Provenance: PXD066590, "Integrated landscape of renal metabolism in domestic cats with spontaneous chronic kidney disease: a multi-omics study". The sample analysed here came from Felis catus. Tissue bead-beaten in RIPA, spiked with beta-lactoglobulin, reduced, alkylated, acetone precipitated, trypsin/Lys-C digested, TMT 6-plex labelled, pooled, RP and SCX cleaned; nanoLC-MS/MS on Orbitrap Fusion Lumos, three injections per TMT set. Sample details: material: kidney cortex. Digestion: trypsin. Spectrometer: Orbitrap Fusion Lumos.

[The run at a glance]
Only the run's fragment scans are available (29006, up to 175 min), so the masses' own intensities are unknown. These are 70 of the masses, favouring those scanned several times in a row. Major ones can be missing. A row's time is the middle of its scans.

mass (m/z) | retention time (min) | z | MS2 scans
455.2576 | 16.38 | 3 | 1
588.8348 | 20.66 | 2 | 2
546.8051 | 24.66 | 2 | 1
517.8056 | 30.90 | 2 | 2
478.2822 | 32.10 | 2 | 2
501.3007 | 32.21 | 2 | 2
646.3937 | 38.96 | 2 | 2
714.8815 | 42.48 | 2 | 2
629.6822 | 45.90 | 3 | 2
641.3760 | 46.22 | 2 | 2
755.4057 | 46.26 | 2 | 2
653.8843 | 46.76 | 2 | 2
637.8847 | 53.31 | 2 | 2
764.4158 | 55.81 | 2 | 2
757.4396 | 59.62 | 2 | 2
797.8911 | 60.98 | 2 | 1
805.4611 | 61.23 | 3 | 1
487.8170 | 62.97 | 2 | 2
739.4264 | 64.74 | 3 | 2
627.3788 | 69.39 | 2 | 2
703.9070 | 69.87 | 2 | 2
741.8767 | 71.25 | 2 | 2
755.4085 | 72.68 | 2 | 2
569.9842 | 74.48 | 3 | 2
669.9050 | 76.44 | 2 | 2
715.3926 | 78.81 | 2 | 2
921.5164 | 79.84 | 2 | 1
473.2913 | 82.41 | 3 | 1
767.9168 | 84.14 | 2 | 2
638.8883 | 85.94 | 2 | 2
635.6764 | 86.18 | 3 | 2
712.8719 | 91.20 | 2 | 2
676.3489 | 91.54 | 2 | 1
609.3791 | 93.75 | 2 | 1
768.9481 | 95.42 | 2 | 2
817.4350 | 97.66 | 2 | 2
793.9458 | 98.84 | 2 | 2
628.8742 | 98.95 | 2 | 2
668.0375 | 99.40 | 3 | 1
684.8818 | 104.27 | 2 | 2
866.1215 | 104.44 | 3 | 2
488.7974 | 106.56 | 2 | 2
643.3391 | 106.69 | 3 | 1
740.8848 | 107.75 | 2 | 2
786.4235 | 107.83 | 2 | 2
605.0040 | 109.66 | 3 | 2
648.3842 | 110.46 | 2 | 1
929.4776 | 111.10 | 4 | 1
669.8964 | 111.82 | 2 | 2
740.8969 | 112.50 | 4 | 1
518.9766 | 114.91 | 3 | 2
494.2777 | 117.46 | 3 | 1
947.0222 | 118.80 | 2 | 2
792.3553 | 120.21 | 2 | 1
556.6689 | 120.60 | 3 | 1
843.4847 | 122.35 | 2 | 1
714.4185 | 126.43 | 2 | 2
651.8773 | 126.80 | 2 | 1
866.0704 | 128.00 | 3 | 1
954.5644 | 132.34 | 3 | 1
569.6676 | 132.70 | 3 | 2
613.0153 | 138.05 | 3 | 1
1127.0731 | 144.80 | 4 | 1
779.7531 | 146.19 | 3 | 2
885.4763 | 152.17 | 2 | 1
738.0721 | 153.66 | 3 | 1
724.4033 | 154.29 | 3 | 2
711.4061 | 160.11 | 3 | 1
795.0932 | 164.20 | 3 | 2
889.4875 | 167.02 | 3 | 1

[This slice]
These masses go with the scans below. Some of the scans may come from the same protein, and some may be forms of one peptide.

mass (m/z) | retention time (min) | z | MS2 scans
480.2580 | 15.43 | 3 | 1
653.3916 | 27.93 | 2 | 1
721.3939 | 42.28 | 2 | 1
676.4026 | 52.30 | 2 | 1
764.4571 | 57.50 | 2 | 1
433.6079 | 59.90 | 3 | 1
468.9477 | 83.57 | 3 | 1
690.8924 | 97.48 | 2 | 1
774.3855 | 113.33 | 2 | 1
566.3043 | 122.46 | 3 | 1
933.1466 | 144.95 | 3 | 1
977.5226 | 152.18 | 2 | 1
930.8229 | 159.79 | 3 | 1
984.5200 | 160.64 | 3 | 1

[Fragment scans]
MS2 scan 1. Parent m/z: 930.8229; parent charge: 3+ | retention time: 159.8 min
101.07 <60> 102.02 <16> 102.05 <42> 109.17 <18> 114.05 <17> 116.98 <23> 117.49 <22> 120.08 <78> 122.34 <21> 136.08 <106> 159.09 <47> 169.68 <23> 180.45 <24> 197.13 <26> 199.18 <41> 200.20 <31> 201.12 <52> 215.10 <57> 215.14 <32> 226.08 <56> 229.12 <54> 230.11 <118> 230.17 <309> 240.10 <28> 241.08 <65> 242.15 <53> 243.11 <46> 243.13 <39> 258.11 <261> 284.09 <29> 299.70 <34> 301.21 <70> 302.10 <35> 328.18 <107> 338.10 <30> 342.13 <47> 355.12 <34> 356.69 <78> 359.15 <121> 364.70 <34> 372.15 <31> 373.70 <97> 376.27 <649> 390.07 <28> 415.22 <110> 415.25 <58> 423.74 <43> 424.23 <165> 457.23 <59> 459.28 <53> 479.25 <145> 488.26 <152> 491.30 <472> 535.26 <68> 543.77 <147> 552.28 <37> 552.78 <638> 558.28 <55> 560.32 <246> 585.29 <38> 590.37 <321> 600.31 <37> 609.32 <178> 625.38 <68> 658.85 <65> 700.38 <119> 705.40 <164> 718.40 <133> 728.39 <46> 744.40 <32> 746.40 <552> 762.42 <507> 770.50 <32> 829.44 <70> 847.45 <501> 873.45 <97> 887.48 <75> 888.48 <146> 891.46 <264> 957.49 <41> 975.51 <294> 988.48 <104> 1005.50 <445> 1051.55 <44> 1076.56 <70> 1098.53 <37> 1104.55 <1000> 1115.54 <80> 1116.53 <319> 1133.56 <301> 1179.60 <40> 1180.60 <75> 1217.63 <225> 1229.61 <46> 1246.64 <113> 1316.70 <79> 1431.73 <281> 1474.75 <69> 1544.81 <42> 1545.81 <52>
Fragment assignments: 376.27 [y1], 491.30 [y2], 590.37 [y3], 705.40 [y4], 762.42 [y5], 891.46 [y6], 1005.50 [y7], 1133.56 [y8], 1246.64 [y9], 1474.75 [y11], 301.21 [b1], 459.28 [b3], 560.32 [b4], 746.40 [b5], 847.45 [b6], 975.51 [b7], 1104.55 [b8], 1217.63 [b9], 1316.70 [b10], 1431.73 [b11], 1544.81 [b12], 744.40 [y5-H2O], 873.45 [y6-H2O], 988.48 [y7-NH3], 1115.54 [y8-H2O], 1116.53 [y8-NH3], 558.28 [y8-H2O^2], 1229.61 [y9-NH3], 728.39 [b5-H2O], 829.44 [b6-H2O], 957.49 [b7-H2O], 718.40 [a5], 1076.56 [a8], 201.12 [int DL-CO], 215.10 [int VD], 215.14 [int EI-CO], 229.12 [int DL], 230.11 [int TQ], 240.10 [int QE-H2O], 242.15 [int IQ], 243.11 [int QN], 243.13 [int EI], 258.11 [int QE], 284.09 [int EGD-H2O], 302.10 [int EGD], 328.18 [int IVD], 359.15 [int TQE], 372.15 [int QNE], 457.23 [int EIVD], 101.07 [immonium Q], 102.05 [immonium E], 159.09 [immonium W], 230.17 [tag ion], 1545.81 [b12 M+1]
Peptide matches:
1) (+229.16)-AGTTWTQEIVDLIQNEGDVDK(+229.16) | 99%
Protein: Sulfotransferase (SULT1C4, A0ABI7VZS8)

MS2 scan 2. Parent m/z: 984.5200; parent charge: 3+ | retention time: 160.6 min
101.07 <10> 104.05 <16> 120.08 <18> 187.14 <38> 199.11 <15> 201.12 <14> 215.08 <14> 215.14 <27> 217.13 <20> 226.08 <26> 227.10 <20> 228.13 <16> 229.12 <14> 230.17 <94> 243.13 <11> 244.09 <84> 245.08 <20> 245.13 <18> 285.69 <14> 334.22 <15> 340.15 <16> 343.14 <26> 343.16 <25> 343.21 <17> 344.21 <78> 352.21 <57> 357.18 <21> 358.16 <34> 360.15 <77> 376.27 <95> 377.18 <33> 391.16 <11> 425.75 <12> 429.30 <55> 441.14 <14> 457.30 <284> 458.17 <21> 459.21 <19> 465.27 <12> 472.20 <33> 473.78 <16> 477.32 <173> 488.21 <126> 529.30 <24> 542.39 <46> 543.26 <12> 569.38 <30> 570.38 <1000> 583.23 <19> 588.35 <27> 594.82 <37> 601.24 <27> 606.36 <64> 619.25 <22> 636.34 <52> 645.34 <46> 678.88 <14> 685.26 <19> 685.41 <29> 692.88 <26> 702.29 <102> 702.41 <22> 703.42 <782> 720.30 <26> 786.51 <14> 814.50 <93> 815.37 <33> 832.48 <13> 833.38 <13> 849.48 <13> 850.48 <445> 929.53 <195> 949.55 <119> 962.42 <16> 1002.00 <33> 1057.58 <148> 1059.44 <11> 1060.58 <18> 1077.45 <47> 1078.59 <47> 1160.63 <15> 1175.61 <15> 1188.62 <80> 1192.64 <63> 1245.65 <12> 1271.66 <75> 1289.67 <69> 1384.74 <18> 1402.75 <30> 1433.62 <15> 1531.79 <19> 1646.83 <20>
Fragment assignments: 376.27 [y1], 477.32 [y2], 606.36 [y3], 703.42 [y4], 352.21 [y4^2], 850.48 [y5], 425.75 [y5^2], 949.55 [y6], 1078.59 [y7], 1192.64 [y8], 344.21 [b1], 457.30 [b2], 570.38 [b3], 814.50 [b5], 929.53 [b6], 1057.58 [b7], 1188.62 [b8], 1289.67 [b9], 1402.75 [b10], 1531.79 [b11], 1646.83 [b12], 588.35 [y3-H2O], 685.41 [y4-H2O], 343.21 [y4-H2O^2], 832.48 [y5-H2O], 1060.58 [y7-H2O], 1175.61 [y8-NH3], 1271.66 [b9-H2O], 1384.74 [b10-H2O], 429.30 [a2], 542.39 [a3], 786.51 [a5], 1160.63 [a8], 187.14 [int TI-CO], 199.11 [int PE-CO], 201.12 [int DL-CO], 215.14 [int TI], 217.13 [int PF-CO], 227.10 [int PE], 228.13 [int LN], 229.12 [int DL], 243.13 [int IE], 244.09 [int DQ], 245.08 [int ED], 245.13 [int PF], 340.15 [int IED-H2O], 343.16 [int DLN], 357.18 [int LNE], 358.16 [int IED], 360.15 [int PFD], 391.16 [int FDQ], 459.21 [int TIED], 472.20 [int EDLN], 488.21 [int PFDQ], 619.25 [int PFDQM], 720.30 [int PFDQMT], 101.07 [immonium Q], 104.05 [immonium M], 120.08 [immonium F], 230.17 [tag ion]
Peptide matches:
1) (+229.16)-NIIPFDQMTIEDLNEVFPETK(+229.16) | 99%
Protein: ATP synthase peripheral stalk subunit d, mitochondrial (ATP5PD, A0ABI8AL43)

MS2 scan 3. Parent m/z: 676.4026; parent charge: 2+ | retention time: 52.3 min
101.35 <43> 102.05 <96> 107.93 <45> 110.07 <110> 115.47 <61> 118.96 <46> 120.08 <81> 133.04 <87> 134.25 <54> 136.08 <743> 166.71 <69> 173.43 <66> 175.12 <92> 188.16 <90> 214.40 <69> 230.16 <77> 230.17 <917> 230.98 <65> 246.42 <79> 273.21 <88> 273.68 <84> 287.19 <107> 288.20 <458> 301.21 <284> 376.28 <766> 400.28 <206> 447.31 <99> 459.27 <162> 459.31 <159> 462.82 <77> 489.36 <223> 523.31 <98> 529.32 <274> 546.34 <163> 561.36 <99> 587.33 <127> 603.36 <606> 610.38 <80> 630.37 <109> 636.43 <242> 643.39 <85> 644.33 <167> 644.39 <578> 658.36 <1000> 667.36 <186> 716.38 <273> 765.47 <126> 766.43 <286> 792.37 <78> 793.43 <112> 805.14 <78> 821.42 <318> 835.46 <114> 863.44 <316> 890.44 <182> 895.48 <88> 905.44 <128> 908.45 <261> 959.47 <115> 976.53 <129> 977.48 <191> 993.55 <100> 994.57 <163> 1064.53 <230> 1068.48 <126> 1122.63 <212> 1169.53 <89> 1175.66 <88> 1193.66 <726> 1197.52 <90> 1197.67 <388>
Fragment assignments: 376.28 [y1], 489.36 [y2], 636.43 [y3], 765.47 [y4], 994.57 [y6], 287.19 [b1], 459.27 [b3], 587.33 [b4], 716.38 [b5], 863.44 [b6], 976.53 [b7], 102.05 [immonium E], 120.08 [immonium F], 230.17 [tag ion]
Peptide matches:
1) (+229.16)-GATQEFIK(+229.16) | 99%
Protein: Pregnancy zone protein-like (PZP, A0ABI7YCX2)

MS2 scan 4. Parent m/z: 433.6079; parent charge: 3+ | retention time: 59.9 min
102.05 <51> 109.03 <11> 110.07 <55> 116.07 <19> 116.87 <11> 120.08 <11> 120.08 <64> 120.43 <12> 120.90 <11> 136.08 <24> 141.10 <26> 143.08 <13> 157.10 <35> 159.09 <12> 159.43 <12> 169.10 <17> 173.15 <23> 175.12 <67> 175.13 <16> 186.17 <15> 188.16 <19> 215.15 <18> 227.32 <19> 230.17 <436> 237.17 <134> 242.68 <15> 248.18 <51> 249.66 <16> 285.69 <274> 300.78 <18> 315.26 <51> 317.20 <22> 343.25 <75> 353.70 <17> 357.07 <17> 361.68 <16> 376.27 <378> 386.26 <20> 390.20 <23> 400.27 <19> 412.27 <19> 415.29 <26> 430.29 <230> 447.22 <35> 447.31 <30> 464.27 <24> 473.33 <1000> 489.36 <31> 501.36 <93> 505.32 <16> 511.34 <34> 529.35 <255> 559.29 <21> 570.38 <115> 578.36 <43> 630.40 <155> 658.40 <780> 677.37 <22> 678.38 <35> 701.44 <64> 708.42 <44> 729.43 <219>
Fragment assignments: 376.27 [y1], 473.33 [y2], 237.17 [y2^2], 570.38 [y3], 285.69 [y3^2], 343.25 [b1], 430.29 [b2], 529.35 [b3], 658.40 [b4], 729.43 [b5], 412.27 [b2-H2O], 511.34 [b3-H2O], 315.26 [a1], 501.36 [a3], 630.40 [a4], 701.44 [a5], 141.10 [int AP-CO], 169.10 [int AP], 102.05 [immonium E], 230.17 [tag ion]
Peptide matches:
1) (+229.16)-LSVEAPPK(+229.16) | 99%
Protein: IST1 homolog (IST1, A0ABI7WBL2)

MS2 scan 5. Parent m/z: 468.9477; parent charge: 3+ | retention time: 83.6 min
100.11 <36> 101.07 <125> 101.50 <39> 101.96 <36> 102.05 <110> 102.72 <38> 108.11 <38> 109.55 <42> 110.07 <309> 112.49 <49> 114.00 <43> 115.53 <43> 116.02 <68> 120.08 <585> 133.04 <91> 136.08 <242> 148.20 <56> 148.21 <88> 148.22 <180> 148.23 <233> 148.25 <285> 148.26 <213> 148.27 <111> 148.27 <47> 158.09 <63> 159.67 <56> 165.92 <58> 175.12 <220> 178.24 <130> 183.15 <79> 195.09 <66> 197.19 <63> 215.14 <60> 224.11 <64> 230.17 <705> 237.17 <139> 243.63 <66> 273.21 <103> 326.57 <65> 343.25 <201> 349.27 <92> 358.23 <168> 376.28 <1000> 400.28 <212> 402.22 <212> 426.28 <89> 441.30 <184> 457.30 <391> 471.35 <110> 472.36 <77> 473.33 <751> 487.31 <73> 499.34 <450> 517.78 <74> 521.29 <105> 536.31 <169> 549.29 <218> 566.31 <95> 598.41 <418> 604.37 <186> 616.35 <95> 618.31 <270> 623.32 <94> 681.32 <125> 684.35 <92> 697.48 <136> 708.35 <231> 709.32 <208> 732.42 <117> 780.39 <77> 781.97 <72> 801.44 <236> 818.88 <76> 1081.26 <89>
Fragment assignments: no assignments
Peptide matches: none found

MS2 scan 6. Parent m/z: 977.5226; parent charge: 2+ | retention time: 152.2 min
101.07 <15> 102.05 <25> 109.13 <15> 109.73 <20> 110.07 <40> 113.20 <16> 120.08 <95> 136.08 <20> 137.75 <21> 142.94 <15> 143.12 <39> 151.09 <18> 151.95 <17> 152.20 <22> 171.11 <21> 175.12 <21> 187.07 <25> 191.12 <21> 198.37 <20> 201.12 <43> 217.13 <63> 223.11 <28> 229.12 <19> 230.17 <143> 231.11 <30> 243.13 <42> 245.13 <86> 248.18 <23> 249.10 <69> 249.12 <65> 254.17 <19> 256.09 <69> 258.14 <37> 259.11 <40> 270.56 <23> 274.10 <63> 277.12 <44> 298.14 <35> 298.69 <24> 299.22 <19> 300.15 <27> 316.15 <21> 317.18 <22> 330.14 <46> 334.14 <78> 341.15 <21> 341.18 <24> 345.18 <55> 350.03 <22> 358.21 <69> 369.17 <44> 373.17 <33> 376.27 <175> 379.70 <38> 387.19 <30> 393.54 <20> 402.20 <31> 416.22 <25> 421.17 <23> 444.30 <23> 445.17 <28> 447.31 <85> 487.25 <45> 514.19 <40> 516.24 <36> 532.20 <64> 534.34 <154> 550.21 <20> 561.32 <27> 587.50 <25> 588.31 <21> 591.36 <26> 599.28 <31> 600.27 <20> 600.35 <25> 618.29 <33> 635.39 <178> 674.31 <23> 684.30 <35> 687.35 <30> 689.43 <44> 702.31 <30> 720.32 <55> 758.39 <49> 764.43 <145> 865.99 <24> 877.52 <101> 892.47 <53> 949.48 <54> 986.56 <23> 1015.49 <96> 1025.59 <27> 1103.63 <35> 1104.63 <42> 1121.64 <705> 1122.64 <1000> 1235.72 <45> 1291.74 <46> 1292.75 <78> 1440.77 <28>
Fragment assignments: 376.27 [y1], 447.31 [y2], 534.34 [y3], 635.39 [y4], 764.43 [y5], 877.52 [y6], 1121.64 [y8], 561.32 [y8^2], 1291.74 [y10], 277.12 [b2], 550.21 [b5], 720.32 [b7], 1103.63 [y8-H2O], 259.11 [b2-H2O], 330.14 [b3-H2O], 445.17 [b4-H2O], 532.20 [b5-H2O], 702.31 [b7-H2O], 102.05 [a1], 249.12 [a2], 256.09 [int ADS-H2O], 258.14 [int SLG], 274.10 [int ADS], 298.14 [int DSL-H2O], 316.15 [int DSL], 334.14 [int FAD], 358.21 [int IPF], 373.17 [int DSLG], 387.19 [int ADSL], 421.17 [int FADS], 487.25 [int PFLE], 120.08 [immonium F], 230.17 [tag ion], 1104.63 [y8-H2O M+1]
Peptide matches:
1) EFADSLGIPFLETSAK(+229.16) | 99%
Protein: small monomeric GTPase (RAB1A, A0ABI7ZMN3)

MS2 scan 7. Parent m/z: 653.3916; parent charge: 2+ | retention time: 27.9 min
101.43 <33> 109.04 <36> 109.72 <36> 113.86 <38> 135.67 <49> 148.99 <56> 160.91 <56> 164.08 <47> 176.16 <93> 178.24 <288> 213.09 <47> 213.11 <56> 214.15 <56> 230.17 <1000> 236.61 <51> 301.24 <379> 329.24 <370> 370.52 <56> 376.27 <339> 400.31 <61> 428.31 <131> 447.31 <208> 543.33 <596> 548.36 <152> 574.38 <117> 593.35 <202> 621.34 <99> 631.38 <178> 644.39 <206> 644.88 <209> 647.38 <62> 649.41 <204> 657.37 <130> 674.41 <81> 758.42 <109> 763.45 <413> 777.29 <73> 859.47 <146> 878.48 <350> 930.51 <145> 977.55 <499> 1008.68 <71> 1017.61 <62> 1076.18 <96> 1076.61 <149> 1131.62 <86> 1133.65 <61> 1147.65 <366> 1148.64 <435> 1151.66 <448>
Fragment assignments: 376.27 [y1], 447.31 [y2], 548.36 [y3], 649.41 [y4], 763.45 [y5], 878.48 [y6], 977.55 [y7], 329.24 [b1], 428.31 [b2], 543.33 [b3], 657.37 [b4], 758.42 [b5], 859.47 [b6], 930.51 [b7], 301.24 [a1], 400.31 [a2], 644.39 [p-H2O^2], 644.88 [p-NH3^2], 230.17 [tag ion]
Peptide matches:
1) (+229.16)-VVDNTTAK(+229.16) | 99%
Protein: a variant or close relative of small monomeric GTPase (RAB1A, A0ABI7ZMN3)

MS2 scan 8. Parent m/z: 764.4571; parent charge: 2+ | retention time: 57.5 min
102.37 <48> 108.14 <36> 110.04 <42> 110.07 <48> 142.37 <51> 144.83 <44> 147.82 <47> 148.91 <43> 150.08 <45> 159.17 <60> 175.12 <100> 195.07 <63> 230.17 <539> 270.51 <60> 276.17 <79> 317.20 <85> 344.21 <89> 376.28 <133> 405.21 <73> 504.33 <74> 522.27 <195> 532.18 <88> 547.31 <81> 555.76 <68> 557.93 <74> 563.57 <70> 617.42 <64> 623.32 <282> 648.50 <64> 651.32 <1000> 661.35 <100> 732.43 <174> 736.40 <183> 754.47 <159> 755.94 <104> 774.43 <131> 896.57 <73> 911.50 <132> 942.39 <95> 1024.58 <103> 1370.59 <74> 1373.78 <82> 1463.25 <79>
Fragment assignments: 376.28 [y1], 504.33 [y2], 617.42 [y3], 754.47 [y4], 317.20 [b1], 547.31 [b3], 661.35 [b4], 774.43 [b5], 911.50 [b6], 1024.58 [b7], 755.94 [p-NH3^2], 110.07 [immonium H], 230.17 [tag ion]
Peptide matches:
1) (+229.16)-SMVNLHIQK(+229.16) | 99%
Protein: CDGSH iron-sulfur domain-containing protein 2 (CISD1, A0ABI7Z8T9)

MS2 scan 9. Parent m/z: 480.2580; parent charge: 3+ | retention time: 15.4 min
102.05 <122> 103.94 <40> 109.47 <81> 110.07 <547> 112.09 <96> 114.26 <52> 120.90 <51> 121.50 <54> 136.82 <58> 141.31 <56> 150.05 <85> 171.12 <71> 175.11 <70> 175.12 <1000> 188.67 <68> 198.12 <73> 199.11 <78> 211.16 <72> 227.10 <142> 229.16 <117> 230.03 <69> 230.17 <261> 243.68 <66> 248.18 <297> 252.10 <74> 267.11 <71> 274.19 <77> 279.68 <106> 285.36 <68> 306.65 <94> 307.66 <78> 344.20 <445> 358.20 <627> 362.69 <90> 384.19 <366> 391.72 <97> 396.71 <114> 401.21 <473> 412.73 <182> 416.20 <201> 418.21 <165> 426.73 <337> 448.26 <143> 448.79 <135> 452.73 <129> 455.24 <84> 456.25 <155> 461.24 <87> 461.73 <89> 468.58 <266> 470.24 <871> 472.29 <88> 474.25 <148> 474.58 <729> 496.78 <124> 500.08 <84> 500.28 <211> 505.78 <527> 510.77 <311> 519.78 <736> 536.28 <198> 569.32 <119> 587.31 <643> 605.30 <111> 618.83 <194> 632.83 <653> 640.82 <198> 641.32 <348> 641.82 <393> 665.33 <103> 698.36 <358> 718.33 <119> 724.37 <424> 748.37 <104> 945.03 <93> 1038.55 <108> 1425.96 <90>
Fragment assignments: 175.12 [y1], 401.21 [y3], 500.28 [y4], 587.31 [y5], 724.37 [y6], 362.69 [y6^2], 229.16 [b2^2], 358.20 [b4^2], 426.73 [b5^2], 470.24 [b6^2], 1038.55 [b7], 519.78 [b7^2], 632.83 [b9^2], 384.19 [y3-NH3], 569.32 [b3-NH3], 698.36 [b4-NH3], 418.21 [b5-NH3^2], 461.24 [b6-H2O^2], 461.73 [b6-NH3^2], 510.77 [b7-H2O^2], 474.25 [p-H2O^3], 474.58 [p-NH3^3], 199.11 [int PE-CO], 227.10 [int PE], 267.11 [int EH], 102.05 [immonium E], 110.07 [immonium H], 112.09 [immonium R-NH3], 230.17 [tag ion]
Peptide matches:
1) (+229.16)-AREEHSVPER | 99%
Protein: Inter-alpha-trypsin inhibitor heavy chain H3 (ITIH3, A0ABI8ADJ3)

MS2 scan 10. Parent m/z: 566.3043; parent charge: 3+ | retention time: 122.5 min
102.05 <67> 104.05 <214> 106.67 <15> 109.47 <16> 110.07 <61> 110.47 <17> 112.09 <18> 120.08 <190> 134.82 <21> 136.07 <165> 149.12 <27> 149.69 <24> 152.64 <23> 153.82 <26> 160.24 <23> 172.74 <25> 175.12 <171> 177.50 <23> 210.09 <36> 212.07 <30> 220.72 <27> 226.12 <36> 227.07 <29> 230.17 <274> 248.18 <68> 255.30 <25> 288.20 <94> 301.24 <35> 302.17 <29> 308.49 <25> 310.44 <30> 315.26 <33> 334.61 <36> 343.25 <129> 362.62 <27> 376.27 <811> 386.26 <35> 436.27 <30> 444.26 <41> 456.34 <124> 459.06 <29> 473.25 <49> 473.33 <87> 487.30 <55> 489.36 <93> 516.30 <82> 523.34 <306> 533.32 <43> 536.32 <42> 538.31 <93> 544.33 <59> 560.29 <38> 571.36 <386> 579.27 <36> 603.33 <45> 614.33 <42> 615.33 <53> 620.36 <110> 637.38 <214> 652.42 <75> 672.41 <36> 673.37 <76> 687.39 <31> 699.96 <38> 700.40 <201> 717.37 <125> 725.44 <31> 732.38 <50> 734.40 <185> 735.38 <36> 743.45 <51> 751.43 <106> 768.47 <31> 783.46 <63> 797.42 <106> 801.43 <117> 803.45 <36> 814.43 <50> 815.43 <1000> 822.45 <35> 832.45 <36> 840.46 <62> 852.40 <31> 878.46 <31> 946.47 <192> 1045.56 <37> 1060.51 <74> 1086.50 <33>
Fragment assignments: 376.27 [y1], 523.34 [y2], 637.38 [y3], 751.43 [y4], 343.25 [b1], 456.34 [b2], 571.36 [b3], 700.40 [b4], 815.43 [b5], 946.47 [b6], 1060.51 [b7], 620.36 [y3-NH3], 734.40 [y4-NH3], 797.42 [b5-H2O], 315.26 [a1], 672.41 [a4], 102.05 [immonium E], 104.05 [immonium M], 120.08 [immonium F], 230.17 [tag ion]
Peptide matches:
1) (+229.16)-LLDEDMNNFK(+229.16) | 99%
Protein: Inter-alpha-trypsin inhibitor heavy chain H3 (ITIH3, A0ABI8ADJ3)

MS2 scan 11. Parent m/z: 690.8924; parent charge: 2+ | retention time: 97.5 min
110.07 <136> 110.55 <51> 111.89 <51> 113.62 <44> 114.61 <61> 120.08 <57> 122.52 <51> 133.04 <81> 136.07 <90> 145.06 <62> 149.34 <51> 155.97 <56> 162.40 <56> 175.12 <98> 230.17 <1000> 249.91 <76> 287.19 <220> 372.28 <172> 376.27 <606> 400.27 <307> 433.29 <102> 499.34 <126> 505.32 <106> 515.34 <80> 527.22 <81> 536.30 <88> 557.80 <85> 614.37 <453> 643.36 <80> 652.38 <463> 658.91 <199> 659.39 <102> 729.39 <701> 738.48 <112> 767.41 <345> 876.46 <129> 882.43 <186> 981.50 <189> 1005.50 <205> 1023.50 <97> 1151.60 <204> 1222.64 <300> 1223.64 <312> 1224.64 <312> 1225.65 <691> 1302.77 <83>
Fragment assignments: 376.27 [y1], 505.32 [y2], 652.38 [y3], 767.41 [y4], 882.43 [y5], 981.50 [y6], 287.19 [b1], 400.27 [b2], 499.34 [b3], 614.37 [b4], 729.39 [b5], 876.46 [b6], 1005.50 [b7], 372.28 [a2], 120.08 [immonium F], 230.17 [tag ion]
Peptide matches:
1) (+229.16)-GLVDDFEK(+229.16) | 99%
Protein: ATP synthase peripheral stalk subunit d, mitochondrial (ATP5PD, A0ABI8AL43)

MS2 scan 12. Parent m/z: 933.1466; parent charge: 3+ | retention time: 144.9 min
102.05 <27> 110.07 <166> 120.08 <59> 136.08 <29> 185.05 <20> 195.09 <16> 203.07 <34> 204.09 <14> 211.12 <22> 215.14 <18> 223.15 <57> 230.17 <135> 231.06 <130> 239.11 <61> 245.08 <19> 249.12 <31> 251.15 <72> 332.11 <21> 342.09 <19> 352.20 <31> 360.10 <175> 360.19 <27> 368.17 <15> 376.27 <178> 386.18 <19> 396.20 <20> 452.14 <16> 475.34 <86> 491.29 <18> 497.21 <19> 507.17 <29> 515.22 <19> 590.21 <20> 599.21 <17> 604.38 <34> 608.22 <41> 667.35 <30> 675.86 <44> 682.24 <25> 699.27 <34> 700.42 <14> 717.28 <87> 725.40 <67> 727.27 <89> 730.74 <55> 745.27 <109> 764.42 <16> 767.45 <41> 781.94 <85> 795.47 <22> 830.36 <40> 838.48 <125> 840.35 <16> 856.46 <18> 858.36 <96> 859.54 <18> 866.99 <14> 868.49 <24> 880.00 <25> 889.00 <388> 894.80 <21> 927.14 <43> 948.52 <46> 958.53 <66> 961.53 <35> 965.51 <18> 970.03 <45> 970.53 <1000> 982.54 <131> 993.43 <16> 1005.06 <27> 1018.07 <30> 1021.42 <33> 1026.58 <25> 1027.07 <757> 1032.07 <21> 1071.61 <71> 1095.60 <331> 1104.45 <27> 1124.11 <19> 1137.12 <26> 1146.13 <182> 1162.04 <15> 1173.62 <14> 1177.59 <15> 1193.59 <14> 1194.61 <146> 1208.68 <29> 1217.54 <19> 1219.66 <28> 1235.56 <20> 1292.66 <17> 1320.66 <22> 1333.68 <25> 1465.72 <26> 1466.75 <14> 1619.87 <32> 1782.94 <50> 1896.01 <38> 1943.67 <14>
Fragment assignments: 376.27 [y1], 475.34 [y2], 604.38 [y3], 767.45 [y4], 868.49 [y5], 982.54 [y6], 1194.61 [y8], 675.86 [y9^2], 725.40 [y10^2], 781.94 [y11^2], 838.48 [y12^2], 889.00 [y13^2], 970.53 [y14^2], 1027.07 [y15^2], 1095.60 [y16^2], 1146.13 [y17^2], 1219.66 [y18^2], 856.46 [y19^3], 894.80 [y20^3], 231.06 [b2], 360.10 [b3], 507.17 [b4], 608.22 [b5], 745.27 [b6], 858.36 [b7], 1021.42 [b8], 1235.56 [b10], 1162.04 [b19^2], 965.51 [y6-NH3], 1177.59 [y8-NH3], 1333.68 [y9-NH3], 667.35 [y9-NH3^2], 880.00 [y13-H2O^2], 961.53 [y14-H2O^2], 1018.07 [y15-H2O^2], 1137.12 [y17-H2O^2], 342.09 [b3-H2O], 590.21 [b5-H2O], 727.27 [b6-H2O], 840.35 [b7-H2O], 1104.45 [b9-H2O], 1217.54 [b10-H2O], 203.07 [a2], 332.11 [a3], 717.28 [a6], 830.36 [a7], 993.43 [a8], 927.14 [p-H2O^3], 211.12 [int TH-CO], 215.14 [int TL], 223.15 [int HL-CO], 239.11 [int TH], 245.08 [int DE], 249.12 [int FT], 251.15 [int HL], 352.20 [int THL], 368.17 [int FTH-H2O], 386.18 [int FTH], 491.29 [int LYTL], 515.22 [int EFTH], 102.05 [immonium E], 110.07 [immonium H], 120.08 [immonium F], 136.08 [immonium Y], 230.17 [tag ion]
Peptide matches:
1) DDEFTHLYTLIVRPDNTYEVK(+229.16) | 99%
Protein: Calreticulin (CALR, A0ABI8ARZ6)

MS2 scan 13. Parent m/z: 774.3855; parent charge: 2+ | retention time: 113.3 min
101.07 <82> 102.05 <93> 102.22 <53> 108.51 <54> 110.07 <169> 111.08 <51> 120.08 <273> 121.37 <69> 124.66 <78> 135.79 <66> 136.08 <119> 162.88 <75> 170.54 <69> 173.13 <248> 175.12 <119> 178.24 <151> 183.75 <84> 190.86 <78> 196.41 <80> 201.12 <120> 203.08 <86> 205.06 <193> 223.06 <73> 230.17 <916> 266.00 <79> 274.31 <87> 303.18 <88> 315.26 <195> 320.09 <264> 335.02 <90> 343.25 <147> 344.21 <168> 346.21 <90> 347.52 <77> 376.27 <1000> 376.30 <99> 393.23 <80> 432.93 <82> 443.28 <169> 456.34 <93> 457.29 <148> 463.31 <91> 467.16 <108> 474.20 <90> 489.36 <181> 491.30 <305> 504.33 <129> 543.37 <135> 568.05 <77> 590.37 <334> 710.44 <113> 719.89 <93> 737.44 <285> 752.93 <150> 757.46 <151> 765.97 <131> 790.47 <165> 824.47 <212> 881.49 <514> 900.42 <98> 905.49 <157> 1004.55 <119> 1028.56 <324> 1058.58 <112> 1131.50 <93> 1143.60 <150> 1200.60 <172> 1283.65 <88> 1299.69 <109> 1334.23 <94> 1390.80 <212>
Fragment assignments: no assignments
Peptide matches: not identified

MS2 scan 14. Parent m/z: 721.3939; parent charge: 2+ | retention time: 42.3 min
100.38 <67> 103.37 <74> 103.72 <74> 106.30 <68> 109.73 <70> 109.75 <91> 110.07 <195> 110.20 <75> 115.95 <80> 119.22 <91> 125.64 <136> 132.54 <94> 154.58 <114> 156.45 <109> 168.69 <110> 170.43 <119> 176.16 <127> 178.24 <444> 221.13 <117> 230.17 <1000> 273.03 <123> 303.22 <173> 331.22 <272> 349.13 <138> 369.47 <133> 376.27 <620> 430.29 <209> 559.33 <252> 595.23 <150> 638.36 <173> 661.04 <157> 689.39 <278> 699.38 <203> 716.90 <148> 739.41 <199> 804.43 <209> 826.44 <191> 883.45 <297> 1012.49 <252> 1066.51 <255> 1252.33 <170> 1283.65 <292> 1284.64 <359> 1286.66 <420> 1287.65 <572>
Fragment assignments: 376.27 [y1], 638.36 [y3], 739.41 [y4], 826.44 [y5], 883.45 [y6], 1012.49 [y7], 331.22 [b1], 430.29 [b2], 559.33 [b3], 804.43 [b6], 1066.51 [b8], 303.22 [a1], 230.17 [tag ion]
Peptide matches:
1) (+229.16)-TVEGSTMMK(+229.16) | 99%
Protein: Paralemmin-1 (PALM, A0ABI8A3Z7)

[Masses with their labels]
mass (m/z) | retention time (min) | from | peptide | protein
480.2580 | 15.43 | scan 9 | (+229.16)-AREEHSVPER | ITIH3
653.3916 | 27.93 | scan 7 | (+229.16)-VVDNTTAK(+229.16) | a variant or close relative of RAB1A
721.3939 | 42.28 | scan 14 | (+229.16)-TVEGSTMMK(+229.16) | PALM
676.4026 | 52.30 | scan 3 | (+229.16)-GATQEFIK(+229.16) | PZP
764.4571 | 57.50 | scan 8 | (+229.16)-SMVNLHIQK(+229.16) | CISD1
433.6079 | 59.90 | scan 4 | (+229.16)-LSVEAPPK(+229.16) | IST1
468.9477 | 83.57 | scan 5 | not assigned | -
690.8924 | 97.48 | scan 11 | (+229.16)-GLVDDFEK(+229.16) | ATP5PD
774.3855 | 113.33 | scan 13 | not assigned | -
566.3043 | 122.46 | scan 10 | (+229.16)-LLDEDMNNFK(+229.16) | ITIH3
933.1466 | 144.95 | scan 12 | DDEFTHLYTLIVRPDNTYEVK(+229.16) | CALR
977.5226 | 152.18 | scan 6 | EFADSLGIPFLETSAK(+229.16) | RAB1A
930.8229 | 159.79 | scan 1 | (+229.16)-AGTTWTQEIVDLIQNEGDVDK(+229.16) | SULT1C4
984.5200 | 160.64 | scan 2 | (+229.16)-NIIPFDQMTIEDLNEVFPETK(+229.16) | ATP5PD

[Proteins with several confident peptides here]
- Scans 2 and 11: 2 peptides of ATP synthase peripheral stalk subunit d, mitochondrial (ATP5PD, A0ABI8AL43). These scans cover residues 95-102 and 154-174 of its 191 residues.
- Scans 6 and 7: 2 peptides of small monomeric GTPase (RAB1A, A0ABI7ZMN3) or of its close relatives.
- Scans 9 and 10: 2 peptides of Inter-alpha-trypsin inhibitor heavy chain H3 (ITIH3, A0ABI8ADJ3). These scans cover residues 369-378 and 500-509 of its 884 residues.